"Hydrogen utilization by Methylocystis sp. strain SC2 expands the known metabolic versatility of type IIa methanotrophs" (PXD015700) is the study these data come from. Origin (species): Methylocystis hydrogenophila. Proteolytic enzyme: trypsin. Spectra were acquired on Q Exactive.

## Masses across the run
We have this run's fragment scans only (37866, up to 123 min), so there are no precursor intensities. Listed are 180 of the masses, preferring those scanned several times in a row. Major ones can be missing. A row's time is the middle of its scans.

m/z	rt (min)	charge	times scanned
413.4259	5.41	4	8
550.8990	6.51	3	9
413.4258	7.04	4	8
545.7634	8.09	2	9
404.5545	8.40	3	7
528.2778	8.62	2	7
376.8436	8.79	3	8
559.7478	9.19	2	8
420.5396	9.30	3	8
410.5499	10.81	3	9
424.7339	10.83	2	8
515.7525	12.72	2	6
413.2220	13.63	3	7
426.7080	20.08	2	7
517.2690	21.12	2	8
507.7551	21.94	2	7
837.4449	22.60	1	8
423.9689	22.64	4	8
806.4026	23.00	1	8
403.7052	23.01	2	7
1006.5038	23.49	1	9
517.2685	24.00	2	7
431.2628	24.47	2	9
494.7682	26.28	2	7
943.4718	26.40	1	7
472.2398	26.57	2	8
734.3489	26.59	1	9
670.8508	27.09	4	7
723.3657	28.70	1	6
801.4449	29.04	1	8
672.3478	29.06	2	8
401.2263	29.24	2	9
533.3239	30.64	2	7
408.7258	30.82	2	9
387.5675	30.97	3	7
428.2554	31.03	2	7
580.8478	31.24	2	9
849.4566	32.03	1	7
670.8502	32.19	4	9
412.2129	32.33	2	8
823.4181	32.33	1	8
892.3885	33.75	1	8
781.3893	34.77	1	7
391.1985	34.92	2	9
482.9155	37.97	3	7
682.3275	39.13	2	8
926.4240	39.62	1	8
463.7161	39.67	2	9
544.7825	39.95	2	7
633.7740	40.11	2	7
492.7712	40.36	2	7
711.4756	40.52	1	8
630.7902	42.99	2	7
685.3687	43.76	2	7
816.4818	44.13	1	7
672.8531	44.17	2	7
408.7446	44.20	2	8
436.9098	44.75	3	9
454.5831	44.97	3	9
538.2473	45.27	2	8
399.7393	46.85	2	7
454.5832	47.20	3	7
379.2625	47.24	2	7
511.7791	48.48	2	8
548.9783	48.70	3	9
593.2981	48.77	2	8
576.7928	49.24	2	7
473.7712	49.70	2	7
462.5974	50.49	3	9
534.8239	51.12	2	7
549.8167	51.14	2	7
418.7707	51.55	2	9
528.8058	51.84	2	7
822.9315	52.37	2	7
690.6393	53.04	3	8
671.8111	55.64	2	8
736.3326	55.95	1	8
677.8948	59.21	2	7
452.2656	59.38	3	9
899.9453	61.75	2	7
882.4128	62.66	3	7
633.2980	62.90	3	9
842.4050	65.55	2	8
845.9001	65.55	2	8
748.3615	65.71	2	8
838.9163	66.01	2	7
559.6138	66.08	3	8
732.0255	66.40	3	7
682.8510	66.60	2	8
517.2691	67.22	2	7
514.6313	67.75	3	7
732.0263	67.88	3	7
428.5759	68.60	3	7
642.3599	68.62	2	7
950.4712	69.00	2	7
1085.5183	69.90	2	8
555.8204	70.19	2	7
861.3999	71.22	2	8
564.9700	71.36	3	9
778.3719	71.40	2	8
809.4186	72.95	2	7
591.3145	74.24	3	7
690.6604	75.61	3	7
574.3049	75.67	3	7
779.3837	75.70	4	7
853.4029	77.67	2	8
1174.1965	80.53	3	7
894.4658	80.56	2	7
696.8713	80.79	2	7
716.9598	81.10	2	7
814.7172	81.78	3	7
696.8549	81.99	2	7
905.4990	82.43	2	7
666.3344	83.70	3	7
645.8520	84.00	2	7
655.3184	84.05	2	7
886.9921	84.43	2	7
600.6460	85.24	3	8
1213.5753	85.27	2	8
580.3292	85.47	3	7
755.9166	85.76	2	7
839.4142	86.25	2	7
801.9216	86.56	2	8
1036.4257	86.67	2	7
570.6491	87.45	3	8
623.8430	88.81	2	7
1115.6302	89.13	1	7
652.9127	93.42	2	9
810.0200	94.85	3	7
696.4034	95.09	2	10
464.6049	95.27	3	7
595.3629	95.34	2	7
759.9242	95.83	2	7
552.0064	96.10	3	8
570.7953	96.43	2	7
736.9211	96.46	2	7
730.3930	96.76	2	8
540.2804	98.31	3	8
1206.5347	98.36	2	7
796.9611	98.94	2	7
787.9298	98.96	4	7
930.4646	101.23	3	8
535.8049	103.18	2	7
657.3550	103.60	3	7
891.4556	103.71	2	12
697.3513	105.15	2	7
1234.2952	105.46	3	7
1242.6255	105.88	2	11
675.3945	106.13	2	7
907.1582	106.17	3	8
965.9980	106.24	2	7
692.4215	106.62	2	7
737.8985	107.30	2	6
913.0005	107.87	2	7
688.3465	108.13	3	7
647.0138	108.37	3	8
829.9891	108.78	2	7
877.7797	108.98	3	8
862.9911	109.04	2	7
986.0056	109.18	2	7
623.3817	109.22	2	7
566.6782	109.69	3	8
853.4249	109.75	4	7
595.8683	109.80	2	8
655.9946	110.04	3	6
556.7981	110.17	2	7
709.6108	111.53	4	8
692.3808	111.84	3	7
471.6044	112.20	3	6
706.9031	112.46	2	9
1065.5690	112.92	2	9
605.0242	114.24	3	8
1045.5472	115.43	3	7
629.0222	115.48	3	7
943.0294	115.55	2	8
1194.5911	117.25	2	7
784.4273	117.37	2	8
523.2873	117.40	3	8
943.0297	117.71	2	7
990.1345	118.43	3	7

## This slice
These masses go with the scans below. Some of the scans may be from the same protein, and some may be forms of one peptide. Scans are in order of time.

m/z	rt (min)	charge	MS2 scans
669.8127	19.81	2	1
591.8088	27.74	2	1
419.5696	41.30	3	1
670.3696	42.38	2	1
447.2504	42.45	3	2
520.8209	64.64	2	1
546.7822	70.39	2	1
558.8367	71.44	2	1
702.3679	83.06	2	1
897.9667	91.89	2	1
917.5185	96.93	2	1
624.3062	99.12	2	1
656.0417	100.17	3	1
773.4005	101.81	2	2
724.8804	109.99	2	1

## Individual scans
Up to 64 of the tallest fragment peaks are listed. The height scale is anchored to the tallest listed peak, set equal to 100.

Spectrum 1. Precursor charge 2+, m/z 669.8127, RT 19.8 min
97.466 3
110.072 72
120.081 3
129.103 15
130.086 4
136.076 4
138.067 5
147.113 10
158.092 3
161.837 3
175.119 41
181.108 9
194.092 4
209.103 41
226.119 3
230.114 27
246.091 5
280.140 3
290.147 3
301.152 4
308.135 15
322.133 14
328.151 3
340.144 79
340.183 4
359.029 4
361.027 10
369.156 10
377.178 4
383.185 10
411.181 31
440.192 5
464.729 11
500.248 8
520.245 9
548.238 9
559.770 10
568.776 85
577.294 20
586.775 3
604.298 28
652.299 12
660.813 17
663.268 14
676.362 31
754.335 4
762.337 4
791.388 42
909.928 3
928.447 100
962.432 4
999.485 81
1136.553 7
ID: MAHAHDVSLSDR
Match confidence: near certain, 99%
Protein: Efflux RND transporter permease subunit (F7D13_03795, A0ABX6EER7, Methylocystis rosea)
Interpreted peaks:
  928.447 y8
  568.776 y10++
  999.485 y9
  340.144 b3
  110.072 H immonium
  791.388 y7
  175.119 y1
  209.103 int(AH)
  411.181 b4
  676.362 y6
  604.298 y11++
  577.294 y5
  660.813 p-H2O++
  663.268 b6
  322.133 b3-H2O
  464.729 y8++
  383.185 a4
  559.770 y10-H2O++
  181.108 int(AH-CO)
  548.238 b5
  520.245 a5
  500.248 y9++
  1136.553 y10
  762.337 b7
  377.178 y3
  280.140 int(AHA)
  158.092 y1-NH3
  290.147 y2

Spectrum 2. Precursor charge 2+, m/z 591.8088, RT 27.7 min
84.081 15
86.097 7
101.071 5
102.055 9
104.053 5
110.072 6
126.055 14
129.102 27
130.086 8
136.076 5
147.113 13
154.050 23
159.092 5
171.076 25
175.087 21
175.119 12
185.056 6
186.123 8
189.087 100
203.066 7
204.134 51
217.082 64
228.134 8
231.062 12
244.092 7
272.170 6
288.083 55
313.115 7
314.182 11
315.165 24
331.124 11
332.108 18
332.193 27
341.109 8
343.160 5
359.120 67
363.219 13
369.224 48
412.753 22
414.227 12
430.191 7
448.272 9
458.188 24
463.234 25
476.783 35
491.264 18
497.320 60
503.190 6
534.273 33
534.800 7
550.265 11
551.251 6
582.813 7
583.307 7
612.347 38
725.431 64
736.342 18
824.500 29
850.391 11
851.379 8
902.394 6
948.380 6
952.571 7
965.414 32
ID: DGGT(+27.99)VLDKPPR
Match confidence: likely, 80%
Other contenders: (+27.99)-DGGTVLDKPPR - long shot, 5%
Positional isomers that this scan does not fully resolve.
Protein: Uncharacterized protein (EHO51_02130, A0A3G8M0Y0, Methylocystis rosea)
Interpreted peaks, taking the likeliest candidate:
  359.120 b4
  725.431 y6
  497.320 y4
  369.224 y3
  612.347 y5
  824.500 y7
  458.188 b5
  412.753 y7++
  84.081 K-NH3 immonium
  363.219 y6++
  175.119 y1
  331.124 a4
  341.109 b4-H2O
  86.097 L/I immonium
  430.191 a5
  244.092 int(GGT(+27.99))
  272.170 y2
  343.160 int(GGT(+27.99)V)

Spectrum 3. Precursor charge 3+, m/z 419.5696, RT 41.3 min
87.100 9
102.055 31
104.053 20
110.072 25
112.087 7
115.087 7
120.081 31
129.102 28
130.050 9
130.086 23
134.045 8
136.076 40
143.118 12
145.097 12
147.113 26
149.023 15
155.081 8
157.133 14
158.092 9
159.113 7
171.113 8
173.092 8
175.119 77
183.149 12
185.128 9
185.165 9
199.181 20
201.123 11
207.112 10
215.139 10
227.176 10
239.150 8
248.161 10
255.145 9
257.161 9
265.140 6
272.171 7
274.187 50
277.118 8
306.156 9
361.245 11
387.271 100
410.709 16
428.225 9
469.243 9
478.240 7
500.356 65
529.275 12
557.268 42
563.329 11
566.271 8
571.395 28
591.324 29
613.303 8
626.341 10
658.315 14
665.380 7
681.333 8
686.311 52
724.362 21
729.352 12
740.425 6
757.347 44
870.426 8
ID: VRDGEEALLVR
Match confidence: near certain, 99%
Protein: Efflux RND transporter permease subunit (F7D13_03795, A0ABX6EER7, Methylocystis rosea)
Interpreted peaks:
  387.271 y3
  175.119 y1
  500.356 y4
  686.311 b6
  274.187 y2
  757.347 b7
  557.268 b5
  102.055 E immonium
  120.081 b2-NH3++
  571.395 y5
  199.181 int(LL-CO)
  157.133 int(AL-CO)
  658.315 a6
  529.275 a5
  729.352 a7
  227.176 int(LL)
  158.092 y1-NH3
  428.225 b4
  257.161 y2-NH3
  185.128 int(AL)
  239.150 b2-NH3
  870.426 b8
  112.087 R-NH3 immonium

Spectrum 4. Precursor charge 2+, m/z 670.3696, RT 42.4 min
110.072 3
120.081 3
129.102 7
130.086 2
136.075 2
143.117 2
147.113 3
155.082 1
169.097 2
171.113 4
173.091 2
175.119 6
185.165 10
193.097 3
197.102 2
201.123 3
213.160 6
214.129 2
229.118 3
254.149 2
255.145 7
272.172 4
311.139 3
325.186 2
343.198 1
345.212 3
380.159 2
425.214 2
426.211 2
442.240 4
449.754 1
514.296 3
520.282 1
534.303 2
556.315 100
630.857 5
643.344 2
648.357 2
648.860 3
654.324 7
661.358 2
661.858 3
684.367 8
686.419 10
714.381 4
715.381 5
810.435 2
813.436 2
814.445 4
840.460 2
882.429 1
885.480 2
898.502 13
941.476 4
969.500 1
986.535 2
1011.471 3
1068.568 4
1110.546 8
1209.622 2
ID: LDGRPDTLTVPR
Match confidence: near certain, 99%
Protein: Beta-ketoacyl-[acyl-carrier-protein] synthase family protein (EHO51_11620, A0A3G8M8E1, Methylocystis rosea)
Interpreted peaks:
  556.315 y10++
  898.502 y8
  686.419 y6
  255.145 y2-NH3
  654.324 b6
  175.119 y1
  1068.568 b10
  272.172 y2
  442.240 b4
  661.858 p-NH3++
  229.118 b2
  201.123 a2
  426.211 int(DGRP)
  214.129 int(GR)
  661.358 p-H2O++
  1209.622 y11-NH3
  425.214 b4-NH3
  969.500 b9
  449.754 y8++

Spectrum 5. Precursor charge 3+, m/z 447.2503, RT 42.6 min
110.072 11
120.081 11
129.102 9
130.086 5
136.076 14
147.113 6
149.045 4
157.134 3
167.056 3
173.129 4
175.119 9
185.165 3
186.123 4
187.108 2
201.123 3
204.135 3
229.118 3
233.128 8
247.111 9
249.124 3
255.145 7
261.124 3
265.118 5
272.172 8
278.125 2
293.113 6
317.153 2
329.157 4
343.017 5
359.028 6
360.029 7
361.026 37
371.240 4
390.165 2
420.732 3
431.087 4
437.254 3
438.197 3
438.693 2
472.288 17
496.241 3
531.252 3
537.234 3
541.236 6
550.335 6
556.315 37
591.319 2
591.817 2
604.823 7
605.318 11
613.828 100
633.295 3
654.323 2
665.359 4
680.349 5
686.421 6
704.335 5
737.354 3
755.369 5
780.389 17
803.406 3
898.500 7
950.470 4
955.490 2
Same neutral mass as scan 4, at another charge and at about the same time. Shared peaks include scan 4's b2, b6, y1, y2, y6, y8 and y10++.
ID: LDGRPDTLTVPR
Match confidence: near certain, 99%
Protein: Beta-ketoacyl-[acyl-carrier-protein] synthase family protein (EHO51_11620, A0A3G8M8E1, Methylocystis rosea)
Interpreted peaks:
  613.828 y11++
  556.315 y10++
  472.288 y4
  605.318 y11-NH3++
  175.119 y1
  272.172 y2
  255.145 y2-NH3
  604.823 y11-H2O++
  898.500 y8
  686.421 y6
  755.369 b7
  186.123 y3++
  329.157 int(DGR)
  371.240 y3
  229.118 b2
  737.354 b7-H2O
  201.123 a2
  654.323 b6

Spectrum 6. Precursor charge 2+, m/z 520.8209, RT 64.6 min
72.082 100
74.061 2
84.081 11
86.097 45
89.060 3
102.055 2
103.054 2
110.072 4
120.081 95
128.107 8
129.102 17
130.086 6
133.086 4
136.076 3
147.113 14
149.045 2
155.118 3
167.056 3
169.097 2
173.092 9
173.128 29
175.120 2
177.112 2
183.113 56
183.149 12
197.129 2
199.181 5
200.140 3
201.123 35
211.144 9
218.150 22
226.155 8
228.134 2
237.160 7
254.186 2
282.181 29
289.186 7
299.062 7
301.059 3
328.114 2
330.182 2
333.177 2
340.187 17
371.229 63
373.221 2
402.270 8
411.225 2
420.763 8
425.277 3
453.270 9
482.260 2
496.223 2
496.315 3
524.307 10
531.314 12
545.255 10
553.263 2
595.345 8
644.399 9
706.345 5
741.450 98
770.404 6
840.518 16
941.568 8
ID: VTVPIELAAK
Match confidence: near certain, 99%
Protein: Efflux RND transporter permease subunit (F7D13_03795, A0ABX6EER7, Methylocystis rosea)
Interpreted peaks:
  72.082 V immonium
  741.450 y7
  371.229 y7++
  183.113 b2-H2O
  86.097 L/I immonium
  201.123 b2
  173.128 a2
  282.181 b3-H2O
  218.150 y2
  340.187 int(PIE)
  129.102 y1-H2O
  840.518 y8
  147.113 y1
  531.314 y5
  183.149 int(PI-CO)
  84.081 K-NH3 immonium
  524.307 int(PIELA)
  644.399 y6
  211.144 int(PI)
  453.270 int(PIEL)
  402.270 y4
  420.763 y8++
  595.345 int(PIELAA)
  941.568 y9
  289.186 y3
  130.086 y1-NH3
  200.140 y2-H2O
  102.055 E immonium
  74.061 T immonium
  197.129 int(VP)

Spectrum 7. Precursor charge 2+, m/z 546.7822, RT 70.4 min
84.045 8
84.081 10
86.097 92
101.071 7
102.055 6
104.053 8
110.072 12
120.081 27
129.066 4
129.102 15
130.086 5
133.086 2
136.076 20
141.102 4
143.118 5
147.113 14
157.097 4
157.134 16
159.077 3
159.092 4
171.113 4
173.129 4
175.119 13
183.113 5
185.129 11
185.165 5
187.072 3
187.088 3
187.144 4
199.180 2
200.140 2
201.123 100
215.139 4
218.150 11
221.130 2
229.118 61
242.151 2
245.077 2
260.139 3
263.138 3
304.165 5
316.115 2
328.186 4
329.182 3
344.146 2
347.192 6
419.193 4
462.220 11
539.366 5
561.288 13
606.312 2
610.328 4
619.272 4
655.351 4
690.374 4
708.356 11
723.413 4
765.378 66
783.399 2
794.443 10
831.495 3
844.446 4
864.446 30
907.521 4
ID: DLVGFVDEAK
Match confidence: near certain, 99%
Protein: Efflux RND transporter permease subunit (F7D13_03795, A0ABX6EER7, Methylocystis rosea)
Interpreted peaks:
  201.123 a2
  86.097 L/I immonium
  765.378 y7
  229.118 b2
  864.446 y8
  120.081 F immonium
  129.102 y1-H2O
  147.113 y1
  561.288 y5
  708.356 y6
  218.150 y2
  462.220 y4
  84.081 K-NH3 immonium
  84.045 E-H2O immonium
  347.192 y3
  102.055 E immonium
  130.086 y1-NH3
  304.165 int(VGF)
  157.097 int(VG)
  419.193 int(GFVD)
  328.186 b3
  329.182 y3-H2O
  344.146 int(VDE)
  200.140 y2-H2O
  316.115 int(DEA)
  245.077 int(DE)

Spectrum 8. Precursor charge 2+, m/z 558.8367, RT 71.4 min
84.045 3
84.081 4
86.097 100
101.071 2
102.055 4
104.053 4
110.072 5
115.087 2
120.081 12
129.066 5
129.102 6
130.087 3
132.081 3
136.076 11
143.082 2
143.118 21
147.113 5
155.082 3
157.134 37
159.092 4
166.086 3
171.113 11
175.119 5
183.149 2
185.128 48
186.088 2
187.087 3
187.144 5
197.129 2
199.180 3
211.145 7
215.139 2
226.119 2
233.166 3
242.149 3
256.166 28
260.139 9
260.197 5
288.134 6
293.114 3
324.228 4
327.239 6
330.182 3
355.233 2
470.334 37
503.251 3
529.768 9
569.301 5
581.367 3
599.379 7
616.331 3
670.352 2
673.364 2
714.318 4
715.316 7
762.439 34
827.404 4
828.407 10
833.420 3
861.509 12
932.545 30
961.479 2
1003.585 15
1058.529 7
ID: LAAVYEPLLK
Match confidence: near certain, 99%
Protein: Efflux RND transporter permease subunit (F7D13_03795, A0ABX6EER7, Methylocystis rosea)
Interpreted peaks:
  86.097 L/I immonium
  185.128 b2
  157.134 a2
  470.334 y4
  762.439 y6
  932.545 y8
  256.166 b3
  143.118 int(AV-CO)
  1003.585 y9
  861.509 y7
  171.113 int(AV)
  136.076 Y immonium
  211.145 int(PL)
  599.379 y5
  327.239 a4
  129.102 y1-H2O
  147.113 y1
  260.197 y2
  324.228 int(PLL)
  102.055 E immonium
  84.081 K-NH3 immonium
  581.367 y5-H2O
  242.149 int(AAV)
  84.045 E-H2O immonium
  293.114 int(YE)
  130.087 y1-NH3
  503.251 int(YEPL)
  143.082 int(AA)
  183.149 int(PL-CO)
  115.087 int(AA-CO)
  355.233 b4

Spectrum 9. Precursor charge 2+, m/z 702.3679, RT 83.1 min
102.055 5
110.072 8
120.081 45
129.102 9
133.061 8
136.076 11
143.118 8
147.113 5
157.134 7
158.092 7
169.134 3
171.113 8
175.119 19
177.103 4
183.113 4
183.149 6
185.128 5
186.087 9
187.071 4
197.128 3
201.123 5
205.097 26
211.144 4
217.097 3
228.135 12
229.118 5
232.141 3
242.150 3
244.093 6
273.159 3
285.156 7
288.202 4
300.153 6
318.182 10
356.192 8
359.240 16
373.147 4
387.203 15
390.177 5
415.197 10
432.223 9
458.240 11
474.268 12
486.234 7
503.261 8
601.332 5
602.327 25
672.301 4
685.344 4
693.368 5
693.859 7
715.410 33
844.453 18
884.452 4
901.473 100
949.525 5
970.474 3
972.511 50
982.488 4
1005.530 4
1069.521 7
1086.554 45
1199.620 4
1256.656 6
ID: FGLNAGEIQDALR
Match confidence: near certain, 99%
Protein: Efflux RND transporter permease subunit (F7D13_03795, A0ABX6EER7, Methylocystis rosea)
Interpreted peaks:
  901.473 y8
  972.511 y9
  1086.554 y10
  120.081 F immonium
  715.410 y6
  205.097 b2
  602.327 y5
  175.119 y1
  844.453 y7
  359.240 y3
  228.135 int(LN)
  474.268 y4
  318.182 b3
  415.197 b4-NH3
  186.087 int(NA)
  432.223 b4
  503.261 b5
  356.192 int(GLNA)
  143.118 int(GL-CO)
  171.113 int(GL)
  1069.521 y10-NH3
  285.156 int(GLN)
  486.234 b5-NH3
  158.092 y1-NH3
  157.134 int(AL-CO)
  693.859 p-NH3++
  1256.656 y12
  300.153 int(GEI)
  244.093 int(QD)
  693.368 p-H2O++
  185.128 int(AL)
  102.055 E immonium
  672.301 b7-NH3
  177.103 a2
  187.071 int(GE)
  884.452 y8-NH3
  288.202 y2
  242.150 int(IQ)

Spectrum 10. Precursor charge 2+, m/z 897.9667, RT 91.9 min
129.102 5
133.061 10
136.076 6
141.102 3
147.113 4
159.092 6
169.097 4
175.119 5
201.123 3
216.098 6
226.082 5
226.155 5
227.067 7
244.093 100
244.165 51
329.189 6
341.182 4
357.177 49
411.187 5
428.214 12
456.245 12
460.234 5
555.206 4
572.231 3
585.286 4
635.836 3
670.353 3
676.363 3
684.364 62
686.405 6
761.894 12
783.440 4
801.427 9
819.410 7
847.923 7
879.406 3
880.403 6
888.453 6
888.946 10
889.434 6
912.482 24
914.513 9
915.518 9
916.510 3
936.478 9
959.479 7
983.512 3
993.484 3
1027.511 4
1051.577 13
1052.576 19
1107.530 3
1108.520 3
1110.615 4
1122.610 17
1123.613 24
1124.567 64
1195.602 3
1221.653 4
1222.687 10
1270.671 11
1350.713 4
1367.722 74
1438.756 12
ID: DQIAPPTINFLEPDPK
Match confidence: near certain, 99%
Protein: Beta-ketoacyl-[acyl-carrier-protein] synthase family protein (EHO51_11620, A0A3G8M8E1, Methylocystis rosea)
Interpreted peaks:
  244.093 b2
  1367.722 y12
  684.364 y12++
  244.165 y2
  357.177 b3
  428.214 b4
  1438.756 y13
  456.245 y4
  1270.671 y11
  959.479 y8
  227.067 b2-NH3
  216.098 a2
  411.187 b4-NH3
  129.102 y1-H2O
  226.155 y2-H2O
  226.082 b2-H2O
  147.113 y1
  341.182 y3-H2O
  169.097 int(AP)
  585.286 y5
  670.353 int(PPTINF)
  141.102 int(AP-CO)
  635.836 y11++

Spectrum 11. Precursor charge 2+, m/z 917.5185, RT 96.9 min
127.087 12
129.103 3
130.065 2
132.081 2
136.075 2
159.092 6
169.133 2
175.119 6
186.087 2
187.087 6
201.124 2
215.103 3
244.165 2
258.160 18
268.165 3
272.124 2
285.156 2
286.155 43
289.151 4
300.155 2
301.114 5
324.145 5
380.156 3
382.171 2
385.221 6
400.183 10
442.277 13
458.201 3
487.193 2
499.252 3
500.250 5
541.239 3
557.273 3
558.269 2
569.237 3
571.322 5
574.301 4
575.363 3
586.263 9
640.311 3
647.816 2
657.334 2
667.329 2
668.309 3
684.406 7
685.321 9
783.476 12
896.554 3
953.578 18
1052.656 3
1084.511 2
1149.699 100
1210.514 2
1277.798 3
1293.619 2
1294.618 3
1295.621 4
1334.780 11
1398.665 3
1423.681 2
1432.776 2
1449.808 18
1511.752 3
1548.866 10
ID: VWVDGQPVGIVLEGPIR
Match confidence: near certain, 99%
Protein: Efflux RND transporter permease subunit (F7D13_03795, A0ABX6EER7, Methylocystis rosea)
Interpreted peaks:
  1149.699 y11
  286.155 b2
  953.578 y9
  1449.808 y14
  258.160 a2
  442.277 y4
  783.476 y7
  1334.780 y13
  400.183 int(VDGQ)
  1548.866 y15
  685.321 b6
  684.406 y6
  175.119 y1
  385.221 b3
  159.092 W immonium
  500.250 b4
  301.114 int(DGQ)
  571.322 y5
  1052.656 y10
  896.554 y8
  268.165 int(GPI)
  458.201 int(WVDG)
  668.309 b6-NH3
  215.103 int(VD)
  557.273 b5
  186.087 int(GQ)
  300.155 int(LEG)
  272.124 int(VDG)
  657.334 a6
  1432.776 y14-NH3
  667.329 b6-H2O

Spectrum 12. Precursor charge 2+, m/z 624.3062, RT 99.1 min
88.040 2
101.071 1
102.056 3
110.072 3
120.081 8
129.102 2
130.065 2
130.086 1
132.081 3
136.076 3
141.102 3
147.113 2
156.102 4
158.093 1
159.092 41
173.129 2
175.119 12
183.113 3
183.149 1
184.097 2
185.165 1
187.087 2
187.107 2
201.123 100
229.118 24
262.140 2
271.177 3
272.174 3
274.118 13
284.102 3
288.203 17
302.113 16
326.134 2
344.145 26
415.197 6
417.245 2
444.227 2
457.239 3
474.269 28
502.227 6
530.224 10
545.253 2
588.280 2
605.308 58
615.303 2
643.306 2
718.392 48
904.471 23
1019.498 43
ID: DIDWLMGEIR
Match confidence: near certain, 99%
Protein: Efflux RND transporter permease subunit (F7D13_03795, A0ABX6EER7, Methylocystis rosea)
Interpreted peaks:
  201.123 a2
  605.308 y5
  718.392 y6
  1019.498 y8
  159.092 W immonium
  474.269 y4
  344.145 b3
  229.118 b2
  904.471 y7
  288.203 y2
  302.113 int(DW)
  274.118 int(DW-CO)
  175.119 y1
  530.224 b4
  502.227 a4
  415.197 int(IDW)
  102.056 E immonium
  457.239 y4-NH3
  271.177 y2-NH3
  643.306 b5
  326.134 b3-H2O
  417.245 y3
  444.227 y7-NH3++
  88.040 a1
  588.280 y5-NH3
  615.303 p-H2O++
  158.093 y1-NH3

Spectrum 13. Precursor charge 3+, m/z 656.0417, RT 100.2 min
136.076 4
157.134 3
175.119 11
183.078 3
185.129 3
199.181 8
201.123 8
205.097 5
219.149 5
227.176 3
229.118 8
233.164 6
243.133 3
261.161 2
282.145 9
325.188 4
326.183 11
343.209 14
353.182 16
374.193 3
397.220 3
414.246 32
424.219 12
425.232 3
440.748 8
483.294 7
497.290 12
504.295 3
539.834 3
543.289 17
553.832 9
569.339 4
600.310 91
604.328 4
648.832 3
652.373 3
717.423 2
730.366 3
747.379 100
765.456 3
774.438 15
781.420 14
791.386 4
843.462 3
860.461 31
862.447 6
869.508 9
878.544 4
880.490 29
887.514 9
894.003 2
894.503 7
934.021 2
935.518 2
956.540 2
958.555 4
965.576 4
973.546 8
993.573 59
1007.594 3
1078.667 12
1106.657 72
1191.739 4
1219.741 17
ID: VELARPDVLLIFGEAPAR
Match confidence: near certain, 99%
Protein: Uracil-DNA glycosylase (EHO51_14110, A0A3G8M6Z4, Methylocystis rosea)
Interpreted peaks:
  747.379 y7
  600.310 y6
  1106.657 b10
  993.573 b9
  414.246 y4
  860.461 y8
  880.490 b8
  543.289 y5
  1219.741 b11
  343.209 y3
  781.420 b7
  1078.667 a10
  497.290 b9++
  326.183 y3-NH3
  175.119 y1
  869.508 y16++
  553.832 b10++
  440.748 b8++
  199.181 int(LL-CO)
  973.546 y9
  201.123 a2
  229.118 b2
  233.164 int(IF-CO)
  205.097 int(FG)
  965.576 a9
  325.188 b6-NH3++
  1191.739 a11
  569.339 b5
  157.134 int(LA-CO)
  227.176 int(LL)
  185.129 int(LA)
  243.133 int(EL)
  374.193 y7++
  397.220 y4-NH3
  261.161 int(IF)
  934.021 y17++

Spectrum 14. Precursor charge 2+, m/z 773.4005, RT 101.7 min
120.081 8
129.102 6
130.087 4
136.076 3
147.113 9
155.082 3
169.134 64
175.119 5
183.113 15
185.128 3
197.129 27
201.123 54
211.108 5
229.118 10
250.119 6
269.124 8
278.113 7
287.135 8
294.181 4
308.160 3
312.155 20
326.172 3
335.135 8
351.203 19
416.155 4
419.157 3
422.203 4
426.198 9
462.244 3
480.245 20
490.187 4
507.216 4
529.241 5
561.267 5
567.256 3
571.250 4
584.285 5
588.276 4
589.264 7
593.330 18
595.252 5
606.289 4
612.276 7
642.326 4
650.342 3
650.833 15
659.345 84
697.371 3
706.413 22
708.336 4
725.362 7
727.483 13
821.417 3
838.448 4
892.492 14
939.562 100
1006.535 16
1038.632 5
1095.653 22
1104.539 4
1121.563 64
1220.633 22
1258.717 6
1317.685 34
ID: EVPVDNWLIEGFK
Match confidence: near certain, 99%
Protein: Uncharacterized protein (EHO51_02130, A0A3G8M0Y0, Methylocystis rosea)
Interpreted peaks:
  659.345 y11++
  169.134 int(VP-CO)
  1121.563 y9
  201.123 a2
  1317.685 y11
  197.129 int(VP)
  706.413 y6
  1220.633 y10
  480.245 y4
  312.155 int(PVD)
  351.203 y3
  593.330 y5
  1006.535 y8
  650.833 y11-NH3++
  892.492 y7
  229.118 b2
  426.198 int(PVDN)
  147.113 y1
  120.081 F immonium
  725.362 int(PVDNWL)
  612.276 int(PVDNW)
  129.102 y1-H2O
  211.108 b2-H2O
  529.241 int(DNWL)
  130.087 y1-NH3
  1104.539 y9-NH3
  294.181 y2
  416.155 int(DNW)
  650.342 y11-H2O++
  326.172 b3
  308.160 b3-H2O
Further peaks fit a co-eluting peptide: ATNYGVPDLVNLIR, charge 2, m/z 772.92; its peaks: y1 175.119, b3 287.135, b5 507.216, b6 606.289, y6 727.483, y8 939.562, y9 1038.632, y10 1095.653, y11 1258.717

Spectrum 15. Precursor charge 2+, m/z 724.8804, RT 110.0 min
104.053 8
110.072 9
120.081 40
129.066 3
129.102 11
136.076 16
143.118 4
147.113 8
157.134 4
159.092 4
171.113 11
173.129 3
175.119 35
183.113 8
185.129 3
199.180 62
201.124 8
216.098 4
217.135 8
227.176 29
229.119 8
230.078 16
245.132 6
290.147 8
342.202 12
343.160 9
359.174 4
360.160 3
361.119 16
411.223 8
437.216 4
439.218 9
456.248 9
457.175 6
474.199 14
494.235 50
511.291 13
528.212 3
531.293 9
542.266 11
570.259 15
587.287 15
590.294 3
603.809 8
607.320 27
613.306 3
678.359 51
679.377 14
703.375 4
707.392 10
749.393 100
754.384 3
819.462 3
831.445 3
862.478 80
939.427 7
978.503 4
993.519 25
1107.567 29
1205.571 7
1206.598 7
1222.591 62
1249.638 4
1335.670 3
ID: LLDNMLAAIGFDR
Match confidence: near certain, 99%
Protein: Uracil-DNA glycosylase (EHO51_14110, A0A3G8M6Z4, Methylocystis rosea)
Interpreted peaks:
  749.393 y7
  862.478 y8
  199.180 a2
  1222.591 y11
  678.359 y6
  494.235 y4
  120.081 F immonium
  175.119 y1
  1107.567 y10
  227.176 b2
  607.320 y5
  993.519 y9
  230.078 int(DN)
  361.119 int(DNM)
  570.259 b5-NH3
  587.287 b5
  474.199 int(LDNM)
  342.202 b3
  171.113 int(IG)
  439.218 b4-NH3
  456.248 b4
  343.160 int(LDN)
  229.119 int(LD)
  201.124 int(LD-CO)
  290.147 y2
  217.135 int(ML-CO)
  104.053 M immonium
  1205.571 y11-NH3
  245.132 int(ML)
  143.118 int(IG-CO)
  359.174 int(NML)
  157.134 int(LA-CO)
  437.216 y3
  1335.670 y12
  185.129 int(LA)
  754.384 b7-NH3
  590.294 y5-NH3

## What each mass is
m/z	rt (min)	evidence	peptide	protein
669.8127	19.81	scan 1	MAHAHDVSLSDR	Efflux RND transporter permease subunit (A0ABX6EER7)
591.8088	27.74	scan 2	DGGT(+27.99)VLDKPPR (site uncertain)	Uncharacterized protein (A0A3G8M0Y0)
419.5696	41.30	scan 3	VRDGEEALLVR	Efflux RND transporter permease subunit (A0ABX6EER7)
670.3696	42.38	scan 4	LDGRPDTLTVPR	Beta-ketoacyl-[acyl-carrier-protein] synthase family protein (A0A3G8M8E1)
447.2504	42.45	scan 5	LDGRPDTLTVPR	Beta-ketoacyl-[acyl-carrier-protein] synthase family protein (A0A3G8M8E1)
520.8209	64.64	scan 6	VTVPIELAAK	Efflux RND transporter permease subunit (A0ABX6EER7)
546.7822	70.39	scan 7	DLVGFVDEAK	Efflux RND transporter permease subunit (A0ABX6EER7)
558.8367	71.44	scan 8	LAAVYEPLLK	Efflux RND transporter permease subunit (A0ABX6EER7)
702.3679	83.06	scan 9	FGLNAGEIQDALR	Efflux RND transporter permease subunit (A0ABX6EER7)
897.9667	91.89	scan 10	DQIAPPTINFLEPDPK	Beta-ketoacyl-[acyl-carrier-protein] synthase family protein (A0A3G8M8E1)
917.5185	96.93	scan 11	VWVDGQPVGIVLEGPIR	Efflux RND transporter permease subunit (A0ABX6EER7)
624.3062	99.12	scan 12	DIDWLMGEIR	Efflux RND transporter permease subunit (A0ABX6EER7)
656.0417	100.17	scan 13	VELARPDVLLIFGEAPAR	Uracil-DNA glycosylase (A0A3G8M6Z4)
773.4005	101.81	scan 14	EVPVDNWLIEGFK	Uncharacterized protein (A0A3G8M0Y0)
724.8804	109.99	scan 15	LLDNMLAAIGFDR	Uracil-DNA glycosylase (A0A3G8M6Z4)

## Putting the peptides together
- Scans 1, 3, 6, 7, 8, 9, 11 and 12: 8 peptides of Efflux RND transporter permease subunit (F7D13_03795, A0ABX6EER7, Methylocystis rosea). These scans cover residues 65-74, 220-230, 415-426, 510-519, 630-639, 726-755 and 822-831 of its 1048 residues.
- Scans 2 and 14: 2 peptides of Uncharacterized protein (EHO51_02130, A0A3G8M0Y0, Methylocystis rosea). These scans cover residues 83-95 and 174-184 of its 434 residues.
- Scans 4, 5 and 10: 2 peptides of Beta-ketoacyl-[acyl-carrier-protein] synthase family protein (EHO51_11620, A0A3G8M8E1, Methylocystis rosea). These scans cover residues 129-140 and 353-368 of its 406 residues.
- Scans 13 and 15: 2 peptides of Uracil-DNA glycosylase (EHO51_14110, A0A3G8M6Z4, Methylocystis rosea). These scans cover residues 154-166 and 201-218 of its 280 residues.